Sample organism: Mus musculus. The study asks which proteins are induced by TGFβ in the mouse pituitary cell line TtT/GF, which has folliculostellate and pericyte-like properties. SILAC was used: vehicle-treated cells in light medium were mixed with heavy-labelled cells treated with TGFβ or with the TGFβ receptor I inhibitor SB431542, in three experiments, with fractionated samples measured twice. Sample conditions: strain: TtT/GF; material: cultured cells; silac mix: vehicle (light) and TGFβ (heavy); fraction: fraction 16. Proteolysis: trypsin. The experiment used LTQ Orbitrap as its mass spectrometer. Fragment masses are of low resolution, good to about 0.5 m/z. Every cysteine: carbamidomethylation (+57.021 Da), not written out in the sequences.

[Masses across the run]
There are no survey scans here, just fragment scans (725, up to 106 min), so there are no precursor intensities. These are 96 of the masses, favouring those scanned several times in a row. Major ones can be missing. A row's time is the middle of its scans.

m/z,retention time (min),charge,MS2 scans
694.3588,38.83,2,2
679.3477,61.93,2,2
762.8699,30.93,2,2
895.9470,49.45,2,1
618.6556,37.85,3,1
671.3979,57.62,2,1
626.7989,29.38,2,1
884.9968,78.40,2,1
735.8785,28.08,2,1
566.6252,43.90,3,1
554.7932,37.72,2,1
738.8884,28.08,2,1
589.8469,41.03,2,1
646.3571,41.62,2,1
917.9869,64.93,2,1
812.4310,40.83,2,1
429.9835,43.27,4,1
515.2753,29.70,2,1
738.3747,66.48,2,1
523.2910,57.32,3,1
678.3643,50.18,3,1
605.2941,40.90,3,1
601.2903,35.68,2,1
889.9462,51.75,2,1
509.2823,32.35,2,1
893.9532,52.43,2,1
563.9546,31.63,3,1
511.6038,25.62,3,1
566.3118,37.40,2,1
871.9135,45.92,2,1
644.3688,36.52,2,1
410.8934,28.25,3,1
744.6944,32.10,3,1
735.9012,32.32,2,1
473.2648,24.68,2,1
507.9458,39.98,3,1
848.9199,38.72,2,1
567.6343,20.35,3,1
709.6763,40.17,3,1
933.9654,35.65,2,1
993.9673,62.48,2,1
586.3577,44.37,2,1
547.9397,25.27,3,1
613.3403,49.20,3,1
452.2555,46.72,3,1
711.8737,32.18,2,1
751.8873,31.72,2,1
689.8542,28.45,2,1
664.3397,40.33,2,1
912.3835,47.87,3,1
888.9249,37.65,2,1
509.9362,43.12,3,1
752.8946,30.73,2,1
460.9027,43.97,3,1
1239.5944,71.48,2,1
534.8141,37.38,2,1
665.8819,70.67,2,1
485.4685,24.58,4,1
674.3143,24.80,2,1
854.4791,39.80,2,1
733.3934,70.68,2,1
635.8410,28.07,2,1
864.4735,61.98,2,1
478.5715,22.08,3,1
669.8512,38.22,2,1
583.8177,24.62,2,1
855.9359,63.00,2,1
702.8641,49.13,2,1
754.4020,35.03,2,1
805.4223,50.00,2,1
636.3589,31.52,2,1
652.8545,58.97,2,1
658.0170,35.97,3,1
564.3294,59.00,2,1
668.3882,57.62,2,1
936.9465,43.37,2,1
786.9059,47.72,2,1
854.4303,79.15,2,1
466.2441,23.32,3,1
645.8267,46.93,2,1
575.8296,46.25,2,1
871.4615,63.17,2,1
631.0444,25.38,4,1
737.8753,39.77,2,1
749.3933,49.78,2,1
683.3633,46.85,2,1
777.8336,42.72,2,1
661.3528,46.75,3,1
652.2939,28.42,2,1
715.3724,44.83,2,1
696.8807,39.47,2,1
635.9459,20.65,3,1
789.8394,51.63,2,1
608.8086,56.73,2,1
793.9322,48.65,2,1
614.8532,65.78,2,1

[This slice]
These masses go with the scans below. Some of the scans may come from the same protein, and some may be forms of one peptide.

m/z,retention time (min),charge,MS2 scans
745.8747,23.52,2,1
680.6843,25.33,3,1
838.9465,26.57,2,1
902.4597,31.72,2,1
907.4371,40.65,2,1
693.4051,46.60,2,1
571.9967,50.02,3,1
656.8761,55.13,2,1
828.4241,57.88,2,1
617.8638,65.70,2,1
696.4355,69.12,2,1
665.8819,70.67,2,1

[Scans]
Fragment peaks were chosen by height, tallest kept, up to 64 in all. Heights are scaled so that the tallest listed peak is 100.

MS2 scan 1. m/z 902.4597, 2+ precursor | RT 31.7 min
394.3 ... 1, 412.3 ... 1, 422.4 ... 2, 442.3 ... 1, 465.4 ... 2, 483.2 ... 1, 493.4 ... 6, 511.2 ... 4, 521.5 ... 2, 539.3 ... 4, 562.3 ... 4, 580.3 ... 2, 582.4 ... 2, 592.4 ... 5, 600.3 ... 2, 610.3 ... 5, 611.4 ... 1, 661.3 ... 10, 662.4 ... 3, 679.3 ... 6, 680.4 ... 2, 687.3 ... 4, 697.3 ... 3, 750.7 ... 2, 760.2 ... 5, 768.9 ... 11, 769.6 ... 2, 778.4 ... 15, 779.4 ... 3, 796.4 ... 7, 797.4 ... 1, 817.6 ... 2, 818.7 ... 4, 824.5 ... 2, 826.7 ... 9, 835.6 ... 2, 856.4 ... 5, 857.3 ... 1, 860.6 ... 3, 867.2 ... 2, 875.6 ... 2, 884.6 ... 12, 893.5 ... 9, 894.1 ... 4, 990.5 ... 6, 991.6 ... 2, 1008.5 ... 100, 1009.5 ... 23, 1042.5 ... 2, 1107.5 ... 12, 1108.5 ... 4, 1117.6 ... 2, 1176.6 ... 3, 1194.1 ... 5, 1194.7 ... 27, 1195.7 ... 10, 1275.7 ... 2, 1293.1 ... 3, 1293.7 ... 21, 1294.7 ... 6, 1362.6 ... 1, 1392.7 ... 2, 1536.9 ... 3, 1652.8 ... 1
Hits:
1. APVGSVVSVPSHSSASSDK(+6) (confidence 99%)
Protein: Arf-GAP domain and FG repeat-containing protein 1 (Agfg1, Q8K2K6)
Peaks accounted for: y4+ = 442.3; y6+ = 600.3; y7+ = 687.3; y10+ = 1008.5; y11+ = 1107.5; y12+ = 1194.7; y13+ = 1293.7; y14+ = 1392.7; b6+ = 511.2; b7+ = 610.3; b8+ = 697.3; b9+ = 796.4; b12+ = 1117.6; b18++ = 826.7; y10-H2O+ = 990.5; y12-H2O+ = 1176.6; b6-H2O+ = 493.4; b7-H2O+ = 592.4; b8-H2O+ = 679.3; b9-H2O+ = 778.4; a7+ = 582.4; y16++ or b17++ = 768.9; b7+ 13C = 611.4; b8-H2O+ 13C = 680.4; b9+ 13C = 797.4; y10-H2O+ 13C = 991.6; y10+ 13C = 1009.5; y11+ 13C = 1108.5; y12+ 13C = 1195.7; y13+ 13C = 1294.7

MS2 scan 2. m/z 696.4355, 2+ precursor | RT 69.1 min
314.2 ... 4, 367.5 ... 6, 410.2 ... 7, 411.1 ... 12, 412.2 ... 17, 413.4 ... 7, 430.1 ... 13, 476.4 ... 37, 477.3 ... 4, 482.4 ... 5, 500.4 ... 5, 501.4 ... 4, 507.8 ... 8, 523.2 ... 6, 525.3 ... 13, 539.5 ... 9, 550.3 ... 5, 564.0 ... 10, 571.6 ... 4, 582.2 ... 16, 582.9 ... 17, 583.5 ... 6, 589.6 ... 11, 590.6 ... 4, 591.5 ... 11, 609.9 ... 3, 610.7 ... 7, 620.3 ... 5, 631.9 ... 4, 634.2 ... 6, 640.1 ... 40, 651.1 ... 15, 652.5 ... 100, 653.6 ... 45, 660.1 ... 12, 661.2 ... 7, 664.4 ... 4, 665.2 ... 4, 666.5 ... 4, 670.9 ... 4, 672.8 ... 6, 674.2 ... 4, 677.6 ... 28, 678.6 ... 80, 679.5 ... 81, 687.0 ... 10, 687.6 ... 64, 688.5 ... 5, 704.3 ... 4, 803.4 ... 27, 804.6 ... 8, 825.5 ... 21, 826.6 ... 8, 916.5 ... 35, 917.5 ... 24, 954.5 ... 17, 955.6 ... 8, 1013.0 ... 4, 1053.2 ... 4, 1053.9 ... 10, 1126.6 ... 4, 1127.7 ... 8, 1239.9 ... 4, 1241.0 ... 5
Hits:
1. LPQVEHVLPLLK(+6) (confidence 99%)
Protein: Exosome RNA helicase MTR4 (Mtrex, Q9CZU3)
Peaks accounted for: y4+ = 476.4; y5+ = 589.6; y7+ = 825.5; y8+ = 954.5; y9+ = 1053.9; y10++ = 591.5; y11++ = 640.1; b6+ = 704.3; b7+ = 803.4; b8+ = 916.5; b10+ = 1126.6; b10++ = 564.0; b11+ = 1239.9; y5-H2O+ = 571.6; b5-NH3+ = 550.3; a4+ = 410.2; parent-H2O++ = 687.6; y4+ 13C = 477.3; y5+ 13C = 590.6; b7+ 13C = 804.6; y7+ 13C = 826.6; b8+ 13C = 917.5; y8+ 13C = 955.6

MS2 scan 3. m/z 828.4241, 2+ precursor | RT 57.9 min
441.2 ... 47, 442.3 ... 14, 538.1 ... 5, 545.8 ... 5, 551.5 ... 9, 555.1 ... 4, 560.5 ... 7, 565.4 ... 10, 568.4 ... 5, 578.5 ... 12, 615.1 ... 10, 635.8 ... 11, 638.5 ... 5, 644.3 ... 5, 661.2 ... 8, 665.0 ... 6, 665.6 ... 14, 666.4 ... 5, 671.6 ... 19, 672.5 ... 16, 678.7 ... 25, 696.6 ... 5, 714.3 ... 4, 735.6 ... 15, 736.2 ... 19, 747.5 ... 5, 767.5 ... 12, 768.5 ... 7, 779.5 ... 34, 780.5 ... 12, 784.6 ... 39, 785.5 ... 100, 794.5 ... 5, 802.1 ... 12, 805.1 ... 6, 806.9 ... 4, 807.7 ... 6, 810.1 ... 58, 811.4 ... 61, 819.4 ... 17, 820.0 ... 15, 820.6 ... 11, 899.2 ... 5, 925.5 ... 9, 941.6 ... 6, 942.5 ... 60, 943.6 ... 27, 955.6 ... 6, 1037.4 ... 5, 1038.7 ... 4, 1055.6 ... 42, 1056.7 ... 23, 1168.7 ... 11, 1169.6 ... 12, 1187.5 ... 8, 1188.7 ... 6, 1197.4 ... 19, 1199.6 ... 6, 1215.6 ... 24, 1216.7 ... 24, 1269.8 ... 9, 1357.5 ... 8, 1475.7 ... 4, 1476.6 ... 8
Hits:
1. GELSTLLYNSHPYR(+6) (confidence 99%)
Protein: GPI-anchor transamidase component PIGT (Pigt, Q8BXQ2)
Peaks accounted for: y3+ = 441.2; y4+ = 578.5; y5+ = 665.6; y6+ = 779.5; y7+ = 942.5; y8+ = 1055.6; y9+ = 1168.7; y10+ = 1269.8; y10++ = 635.8; y12++ = 735.6; b7+ = 714.3; b11+ = 1215.6; b13+ = 1475.7; y4-H2O+ = 560.5; y7-NH3+ = 925.5; y8-NH3+ = 1038.7; b7-H2O+ = 696.6; parent-H2O++ = 819.4; y3+ 13C = 442.3; y5+ 13C = 666.4; y6+ 13C = 780.5; y7+ 13C = 943.6; y8+ 13C = 1056.7

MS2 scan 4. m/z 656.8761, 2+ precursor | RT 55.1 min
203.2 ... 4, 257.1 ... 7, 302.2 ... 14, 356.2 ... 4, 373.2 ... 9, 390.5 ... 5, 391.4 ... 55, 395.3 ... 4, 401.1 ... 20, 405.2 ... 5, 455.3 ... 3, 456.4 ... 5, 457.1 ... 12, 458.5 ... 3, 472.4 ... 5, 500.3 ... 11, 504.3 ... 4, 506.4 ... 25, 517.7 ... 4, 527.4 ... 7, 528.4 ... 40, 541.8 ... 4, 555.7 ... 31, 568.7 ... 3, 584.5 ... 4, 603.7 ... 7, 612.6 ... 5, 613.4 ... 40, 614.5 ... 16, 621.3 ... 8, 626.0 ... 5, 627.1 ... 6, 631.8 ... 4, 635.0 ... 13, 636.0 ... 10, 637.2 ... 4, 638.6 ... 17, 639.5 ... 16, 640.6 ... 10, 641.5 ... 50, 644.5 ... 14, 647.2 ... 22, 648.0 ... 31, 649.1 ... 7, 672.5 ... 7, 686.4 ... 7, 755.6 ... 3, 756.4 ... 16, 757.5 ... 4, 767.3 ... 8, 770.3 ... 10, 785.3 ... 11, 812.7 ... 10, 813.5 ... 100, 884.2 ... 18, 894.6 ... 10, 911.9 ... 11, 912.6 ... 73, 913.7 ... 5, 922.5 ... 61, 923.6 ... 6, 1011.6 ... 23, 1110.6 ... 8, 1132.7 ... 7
Hits:
1. AMVVVGDLHPLR(+6) (confidence 99%)
Protein: Ribosome biogenesis protein SLX9 homolog (Slx9, P58468)
Peaks accounted for: y3+ = 391.4; y4+ = 528.4; y5+ = 641.5; y6+ = 756.4; y7+ = 813.5; y8+ = 912.6; y8++ = 457.1; y9+ = 1011.6; y9++ = 506.4; y10+ = 1110.6; y10++ = 555.7; b2+ = 203.2; b3+ = 302.2; b4+ = 401.1; b5+ = 500.3; b7+ = 672.5; b8+ = 785.3; b9+ = 922.5; b11+ = 1132.7; a4+ = 373.2; a5+ = 472.4; y8-H2O+ or a9+ = 894.6; parent-H2O++ = 648.0; y8+ 13C = 913.7; b9+ 13C = 923.6

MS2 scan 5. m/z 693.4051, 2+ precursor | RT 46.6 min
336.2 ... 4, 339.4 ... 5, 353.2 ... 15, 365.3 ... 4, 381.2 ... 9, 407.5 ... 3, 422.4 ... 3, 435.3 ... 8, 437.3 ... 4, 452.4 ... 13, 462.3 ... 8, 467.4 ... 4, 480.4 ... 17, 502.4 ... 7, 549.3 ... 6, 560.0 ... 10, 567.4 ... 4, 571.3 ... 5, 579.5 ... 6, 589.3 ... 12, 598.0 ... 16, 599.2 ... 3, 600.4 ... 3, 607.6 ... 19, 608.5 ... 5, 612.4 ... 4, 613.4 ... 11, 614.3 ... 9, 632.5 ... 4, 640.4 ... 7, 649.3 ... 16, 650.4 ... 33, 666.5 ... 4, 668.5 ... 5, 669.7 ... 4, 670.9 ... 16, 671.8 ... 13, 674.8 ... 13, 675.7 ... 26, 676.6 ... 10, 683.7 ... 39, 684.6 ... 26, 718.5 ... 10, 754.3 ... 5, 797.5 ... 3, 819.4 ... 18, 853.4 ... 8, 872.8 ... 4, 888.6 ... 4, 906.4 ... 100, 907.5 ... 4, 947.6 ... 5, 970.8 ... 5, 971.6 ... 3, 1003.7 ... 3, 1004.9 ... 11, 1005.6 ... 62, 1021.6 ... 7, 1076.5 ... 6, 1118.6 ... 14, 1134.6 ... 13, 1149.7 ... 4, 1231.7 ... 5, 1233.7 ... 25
Hits:
1. GPLLVSTESHLVK(+6) (confidence 99%)
Protein: Ribosomal RNA-processing protein 7 homolog A (Rrp7a, Q9D1C9)
Peaks accounted for: y3+ = 365.3; y4+ = 502.4; y5+ = 589.3; y6+ = 718.5; y7+ = 819.4; y8+ = 906.4; y9+ = 1005.6; y10+ = 1118.6; y10++ = 560.0; y11+ = 1231.7; b4+ = 381.2; b5+ = 480.4; b6+ = 567.4; b7+ = 668.5; b8+ = 797.5; b10+ = 1021.6; b11+ = 1134.6; b12+ = 1233.7; y5-H2O+ = 571.3; y8-H2O+ = 888.6; y11-H2O++ = 607.6; b5-H2O+ = 462.3; b6-H2O+ = 549.3; b7-H2O+ = 650.4; a4+ = 353.2; a5+ = 452.4; a7+ = 640.4; y8+ 13C = 907.5

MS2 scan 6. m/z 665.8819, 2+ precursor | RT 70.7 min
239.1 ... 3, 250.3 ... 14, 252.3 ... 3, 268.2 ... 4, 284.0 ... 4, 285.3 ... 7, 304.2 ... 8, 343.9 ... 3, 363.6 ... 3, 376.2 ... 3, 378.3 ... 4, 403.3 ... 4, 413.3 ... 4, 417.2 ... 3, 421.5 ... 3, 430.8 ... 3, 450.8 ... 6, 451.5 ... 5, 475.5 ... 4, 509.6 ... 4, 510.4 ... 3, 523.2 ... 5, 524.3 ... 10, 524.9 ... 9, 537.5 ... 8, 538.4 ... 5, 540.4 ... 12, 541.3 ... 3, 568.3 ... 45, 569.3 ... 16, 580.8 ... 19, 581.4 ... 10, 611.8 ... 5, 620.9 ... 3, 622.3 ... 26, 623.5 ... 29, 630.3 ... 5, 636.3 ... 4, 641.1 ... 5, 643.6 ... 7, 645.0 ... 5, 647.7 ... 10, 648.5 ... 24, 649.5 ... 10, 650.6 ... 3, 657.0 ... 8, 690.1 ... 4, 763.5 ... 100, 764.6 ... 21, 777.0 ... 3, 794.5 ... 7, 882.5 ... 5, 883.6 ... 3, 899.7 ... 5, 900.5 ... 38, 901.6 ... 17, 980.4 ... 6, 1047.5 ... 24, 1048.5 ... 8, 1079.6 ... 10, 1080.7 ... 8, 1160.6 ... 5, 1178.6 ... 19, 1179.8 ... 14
Hits:
1. GLLFHPEWVVK(+6) (confidence 99%)
Protein: Transportin-2 (Tnpo2, Q99LG2)
Peaks accounted for: y2+ = 252.3; y4+ = 537.5; y6+ = 763.5; y7+ = 900.5; y7++ = 450.8; y8+ = 1047.5; y8++ = 524.3; b5+ = 568.3; b7+ = 794.5; b8+ = 980.4; b9+ = 1079.6; b10+ = 1178.6; y5-H2O+ = 648.5; y7-H2O+ = 882.5; b4-H2O+ = 413.3; a4+ = 403.3; b9++ or a5+ = 540.4; y9++ or b10-H2O++ = 580.8; parent-H2O++ = 657.0; b5+ 13C = 569.3; y5-H2O+ 13C = 649.5; y6+ 13C = 764.6; y7-H2O+ 13C = 883.6; y7+ 13C = 901.6; y8+ 13C = 1048.5; b9+ 13C = 1080.7; b10+ 13C = 1179.8

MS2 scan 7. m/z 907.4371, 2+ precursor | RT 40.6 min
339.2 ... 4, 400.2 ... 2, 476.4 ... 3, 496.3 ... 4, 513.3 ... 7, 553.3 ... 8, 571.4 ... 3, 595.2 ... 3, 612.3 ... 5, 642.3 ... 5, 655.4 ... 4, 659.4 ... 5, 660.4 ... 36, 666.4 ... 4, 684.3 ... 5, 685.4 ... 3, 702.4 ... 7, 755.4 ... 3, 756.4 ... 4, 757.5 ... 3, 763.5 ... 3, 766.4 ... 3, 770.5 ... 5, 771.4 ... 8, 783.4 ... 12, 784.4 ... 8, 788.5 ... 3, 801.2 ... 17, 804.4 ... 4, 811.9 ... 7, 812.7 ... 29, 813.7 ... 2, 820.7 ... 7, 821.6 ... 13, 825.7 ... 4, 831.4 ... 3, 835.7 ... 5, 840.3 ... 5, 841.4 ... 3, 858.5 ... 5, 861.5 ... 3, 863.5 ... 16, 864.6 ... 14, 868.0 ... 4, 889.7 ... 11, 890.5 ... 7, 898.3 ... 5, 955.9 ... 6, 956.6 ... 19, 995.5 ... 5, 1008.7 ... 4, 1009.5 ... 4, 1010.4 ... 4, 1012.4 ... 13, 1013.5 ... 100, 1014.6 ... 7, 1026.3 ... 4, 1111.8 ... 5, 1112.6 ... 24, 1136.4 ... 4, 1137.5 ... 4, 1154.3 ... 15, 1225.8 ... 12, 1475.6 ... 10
Hits:
1. GDQCQLVGPAQPSHWK(+6) (confidence 99%)
Protein: Plectin (Plec, Q9QXS1)
Peaks accounted for: y2+ = 339.2; y3+ = 476.4; y5+ = 660.4; y6+ = 788.5; y8+ = 956.6; y9+ = 1013.5; y10+ = 1112.6; y11+ = 1225.8; y14++ = 821.6; b6+ = 702.4; b7+ = 801.2; b8+ = 858.5; b10+ = 1026.3; b11+ = 1154.3; b14+ = 1475.6; y5-H2O+ = 642.3; y6-H2O+ = 770.5; y6-NH3+ = 771.4; y9-H2O+ = 995.5; y14-H2O++ = 812.7; b5-H2O+ = 571.4; b6-H2O+ = 684.3; b7-H2O+ = 783.4; b8-H2O+ = 840.3; b11-H2O+ = 1136.4; b11-NH3+ = 1137.5; y9+ 13C = 1014.6

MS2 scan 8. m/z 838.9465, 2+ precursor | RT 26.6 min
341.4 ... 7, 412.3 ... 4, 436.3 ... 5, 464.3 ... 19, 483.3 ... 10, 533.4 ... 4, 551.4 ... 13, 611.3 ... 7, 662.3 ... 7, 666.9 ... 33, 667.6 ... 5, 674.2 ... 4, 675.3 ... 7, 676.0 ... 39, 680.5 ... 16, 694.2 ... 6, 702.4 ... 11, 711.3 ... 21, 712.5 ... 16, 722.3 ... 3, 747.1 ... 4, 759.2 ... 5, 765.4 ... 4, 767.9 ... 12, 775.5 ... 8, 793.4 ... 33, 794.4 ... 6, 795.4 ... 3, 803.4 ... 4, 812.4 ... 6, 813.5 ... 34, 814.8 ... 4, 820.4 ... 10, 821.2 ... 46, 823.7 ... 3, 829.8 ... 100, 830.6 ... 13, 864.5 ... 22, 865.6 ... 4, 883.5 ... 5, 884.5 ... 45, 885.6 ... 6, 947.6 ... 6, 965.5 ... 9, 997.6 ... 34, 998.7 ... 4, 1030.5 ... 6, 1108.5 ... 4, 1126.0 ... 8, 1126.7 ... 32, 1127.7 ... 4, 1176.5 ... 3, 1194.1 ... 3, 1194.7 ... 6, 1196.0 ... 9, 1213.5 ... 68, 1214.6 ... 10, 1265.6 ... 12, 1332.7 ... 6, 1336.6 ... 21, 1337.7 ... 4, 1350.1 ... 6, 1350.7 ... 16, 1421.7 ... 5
Hits:
1. AALAHSEIATTQAASTK(+6) (confidence 99%)
Protein: Plectin (Plec, Q9QXS1)
Peaks accounted for: y3+ = 341.4; y4+ = 412.3; y5+ = 483.3; y6+ = 611.3; y8+ = 813.5; y9+ = 884.5; y10+ = 997.6; y11+ = 1126.7; y12+ = 1213.5; y13+ = 1350.7; y13++ = 676.0; y14+ = 1421.7; y14++ = 711.3; y15++ = 767.9; y16++ = 803.4; b5+ = 464.3; b6+ = 551.4; b7+ = 680.5; b8+ = 793.4; b9+ = 864.5; b10+ = 965.5; b12+ = 1194.7; b13+ = 1265.6; b14+ = 1336.6; y11-H2O+ = 1108.5; y13-H2O+ = 1332.7; y13-H2O++ = 666.9; y14-H2O++ = 702.4; b6-H2O+ = 533.4; b7-H2O+ = 662.3; b8-H2O+ = 775.5; b10-H2O+ = 947.6; a5+ = 436.3; parent-H2O++ = 829.8; b8+ 13C = 794.4; b9+ 13C = 865.6; y9+ 13C = 885.6; y10+ 13C = 998.7; y11+ 13C = 1127.7; y12+ 13C = 1214.6; b14+ 13C = 1337.7

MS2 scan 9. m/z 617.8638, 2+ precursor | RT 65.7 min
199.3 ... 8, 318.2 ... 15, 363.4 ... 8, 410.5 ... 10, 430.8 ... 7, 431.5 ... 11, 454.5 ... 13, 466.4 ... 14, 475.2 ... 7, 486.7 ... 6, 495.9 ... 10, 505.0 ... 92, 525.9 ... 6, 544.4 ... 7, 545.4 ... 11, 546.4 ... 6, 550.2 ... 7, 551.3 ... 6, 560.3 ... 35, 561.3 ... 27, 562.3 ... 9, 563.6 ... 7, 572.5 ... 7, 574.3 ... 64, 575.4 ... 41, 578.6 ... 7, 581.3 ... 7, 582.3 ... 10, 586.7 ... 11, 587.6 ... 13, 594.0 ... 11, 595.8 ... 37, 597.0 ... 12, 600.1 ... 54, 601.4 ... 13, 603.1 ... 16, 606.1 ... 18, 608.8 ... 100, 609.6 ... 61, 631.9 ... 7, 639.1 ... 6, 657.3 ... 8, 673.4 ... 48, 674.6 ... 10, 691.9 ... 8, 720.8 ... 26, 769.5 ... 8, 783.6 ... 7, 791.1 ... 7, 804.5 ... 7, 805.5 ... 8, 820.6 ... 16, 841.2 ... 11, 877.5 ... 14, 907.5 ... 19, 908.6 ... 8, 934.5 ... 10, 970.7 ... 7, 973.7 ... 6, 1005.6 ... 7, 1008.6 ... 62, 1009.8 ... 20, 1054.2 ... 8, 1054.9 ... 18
Hits:
1. LITSFLELHR(+6) (confidence 99%)
Protein: Cytochrome b-245 chaperone 1 (Cybc1, Q3TYS2)
Peaks accounted for: y2+ = 318.2; y4+ = 560.3; y5+ = 673.4; y6+ = 820.6; y7+ = 907.5; y7++ = 454.5; y8+ = 1008.6; y8++ = 505.0; b7+ = 804.5; y8-H2O++ = 495.9; b5-H2O+ = 544.4; a2+ = 199.3; parent-H2O++ = 608.8; y5+ 13C = 674.6; y7+ 13C = 908.6; y8+ 13C = 1009.8

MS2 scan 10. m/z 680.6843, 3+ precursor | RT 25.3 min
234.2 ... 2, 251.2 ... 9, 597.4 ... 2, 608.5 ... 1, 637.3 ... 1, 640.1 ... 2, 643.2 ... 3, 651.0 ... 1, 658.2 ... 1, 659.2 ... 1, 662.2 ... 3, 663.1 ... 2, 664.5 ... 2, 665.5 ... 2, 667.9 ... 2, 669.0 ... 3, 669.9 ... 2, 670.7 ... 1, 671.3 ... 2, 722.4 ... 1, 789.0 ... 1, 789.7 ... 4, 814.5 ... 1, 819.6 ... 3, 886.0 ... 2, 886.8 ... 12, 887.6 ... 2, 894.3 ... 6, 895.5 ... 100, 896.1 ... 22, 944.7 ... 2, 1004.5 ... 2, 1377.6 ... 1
Hits:
1. LHPDK(+6)NPNNPNAHGDFLK(+6) (confidence 99%)
Protein: DnaJ homolog subfamily C member 10 (Dnajc10, Q9DC23)
Peaks accounted for: y9+ = 1004.5; y14++ = 789.7; y16++ = 895.5; y17+++ = 643.2; b2+ = 251.2; b17++ = 944.7; b2-NH3+ = 234.2; y16-H2O++ or y16-NH3++ = 886.8

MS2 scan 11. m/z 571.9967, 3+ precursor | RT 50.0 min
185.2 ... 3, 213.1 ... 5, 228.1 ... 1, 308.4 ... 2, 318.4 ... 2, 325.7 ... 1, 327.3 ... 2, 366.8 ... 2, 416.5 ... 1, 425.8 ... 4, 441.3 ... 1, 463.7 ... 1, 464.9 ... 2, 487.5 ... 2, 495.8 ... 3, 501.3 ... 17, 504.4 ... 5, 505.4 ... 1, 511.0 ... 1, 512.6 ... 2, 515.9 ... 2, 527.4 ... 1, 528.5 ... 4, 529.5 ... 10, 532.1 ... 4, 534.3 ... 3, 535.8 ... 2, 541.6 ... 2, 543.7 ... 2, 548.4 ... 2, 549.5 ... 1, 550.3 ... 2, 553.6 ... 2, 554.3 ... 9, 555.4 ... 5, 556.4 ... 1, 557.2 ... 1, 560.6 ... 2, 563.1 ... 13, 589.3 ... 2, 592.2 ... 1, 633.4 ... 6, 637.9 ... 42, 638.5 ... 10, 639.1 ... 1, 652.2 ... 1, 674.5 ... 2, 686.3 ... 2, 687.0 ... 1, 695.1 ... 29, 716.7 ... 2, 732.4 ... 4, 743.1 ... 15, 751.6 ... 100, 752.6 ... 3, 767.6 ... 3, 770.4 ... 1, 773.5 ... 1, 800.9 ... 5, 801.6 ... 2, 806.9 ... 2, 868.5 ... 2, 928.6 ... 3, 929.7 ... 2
Hits:
1. IVLNPDK(+6)PVVEWHR(+6) (confidence 99%)
Protein: ADP-dependent glucokinase (Adpgk, Q8VDL4)
Peaks accounted for: y3+ = 504.4; y4+ = 633.4; y5+ = 732.4; y7+ = 928.6; y10++ = 637.9; y11++ = 695.1; y12++ = 751.6; y12+++ = 501.3; y13++ = 800.9; b2+ = 213.1; b10++ = 541.6; b13++ = 767.6; a2+ = 185.2; y3+ 13C = 505.4; y7+ 13C = 929.7

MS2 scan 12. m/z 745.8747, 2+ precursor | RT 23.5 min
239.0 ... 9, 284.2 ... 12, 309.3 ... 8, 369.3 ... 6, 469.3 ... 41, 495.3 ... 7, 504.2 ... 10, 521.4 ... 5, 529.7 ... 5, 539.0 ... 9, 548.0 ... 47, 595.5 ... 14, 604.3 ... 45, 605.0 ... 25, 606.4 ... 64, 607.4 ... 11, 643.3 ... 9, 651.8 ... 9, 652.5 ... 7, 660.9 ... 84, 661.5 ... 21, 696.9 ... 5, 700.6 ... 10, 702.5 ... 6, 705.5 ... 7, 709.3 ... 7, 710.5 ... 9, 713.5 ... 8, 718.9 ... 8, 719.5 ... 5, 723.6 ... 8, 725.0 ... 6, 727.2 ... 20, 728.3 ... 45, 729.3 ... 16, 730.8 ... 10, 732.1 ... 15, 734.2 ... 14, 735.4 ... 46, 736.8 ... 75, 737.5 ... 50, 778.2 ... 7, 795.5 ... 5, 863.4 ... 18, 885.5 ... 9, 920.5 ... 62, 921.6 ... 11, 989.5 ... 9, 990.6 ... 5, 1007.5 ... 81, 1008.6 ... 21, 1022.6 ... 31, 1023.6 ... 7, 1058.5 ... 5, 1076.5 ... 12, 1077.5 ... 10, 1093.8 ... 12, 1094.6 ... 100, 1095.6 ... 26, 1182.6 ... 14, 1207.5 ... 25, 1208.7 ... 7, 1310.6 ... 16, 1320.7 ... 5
Hits:
1. AVLLSSGQEHCQR(+6) (confidence 99%)
Protein: Integrin alpha-11 (Itga11, P61622)
Peaks accounted for: y2+ = 309.3; y3+ = 469.3; y4+ = 606.4; y5+ = 735.4; y6+ = 863.4; y7+ = 920.5; y8+ = 1007.5; y8++ = 504.2; y9+ = 1094.6; y9++ = 548.0; y10+ = 1207.5; y10++ = 604.3; y11+ = 1320.7; y11++ = 660.9; y12++ = 710.5; b3+ = 284.2; b9+ = 885.5; b10+ = 1022.6; b11+ = 1182.6; b12+ = 1310.6; y8-H2O+ = 989.5; y8-H2O++ = 495.3; y9-H2O+ = 1076.5; y9-H2O++ = 539.0; y10-H2O++ = 595.5; y11-H2O++ = 651.8; a4+ = 369.3; parent-H2O++ = 736.8; y4+ 13C = 607.4; y7+ 13C = 921.6; y8-H2O+ 13C = 990.6; y8+ 13C = 1008.6; b10+ 13C = 1023.6; y9+ 13C = 1095.6

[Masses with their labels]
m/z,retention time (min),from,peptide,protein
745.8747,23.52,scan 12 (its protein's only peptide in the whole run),AVLLSSGQEHCQR(+6),Itga11 (rests on one peptide)
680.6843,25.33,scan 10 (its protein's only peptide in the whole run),LHPDK(+6)NPNNPNAHGDFLK(+6),Dnajc10 (rests on one peptide)
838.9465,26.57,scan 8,AALAHSEIATTQAASTK(+6),Plec
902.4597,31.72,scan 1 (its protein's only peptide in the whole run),APVGSVVSVPSHSSASSDK(+6),Agfg1 (rests on one peptide)
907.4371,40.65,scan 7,GDQCQLVGPAQPSHWK(+6),Plec
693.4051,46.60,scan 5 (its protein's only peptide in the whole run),GPLLVSTESHLVK(+6),Rrp7a (rests on one peptide)
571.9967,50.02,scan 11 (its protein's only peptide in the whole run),IVLNPDK(+6)PVVEWHR(+6),Adpgk (rests on one peptide)
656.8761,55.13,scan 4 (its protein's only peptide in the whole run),AMVVVGDLHPLR(+6),Slx9 (rests on one peptide)
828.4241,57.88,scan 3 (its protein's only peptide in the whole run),GELSTLLYNSHPYR(+6),Pigt (rests on one peptide)
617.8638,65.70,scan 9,LITSFLELHR(+6),Cybc1
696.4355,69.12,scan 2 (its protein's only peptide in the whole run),LPQVEHVLPLLK(+6),Mtrex (rests on one peptide)
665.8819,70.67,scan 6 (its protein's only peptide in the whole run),GLLFHPEWVVK(+6),Tnpo2 (rests on one peptide)

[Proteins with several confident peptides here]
- Scans 7 and 8: 2 peptides of Plectin (Plec, Q9QXS1). These scans cover residues 970-985 and 2752-2768 of its 4691 residues.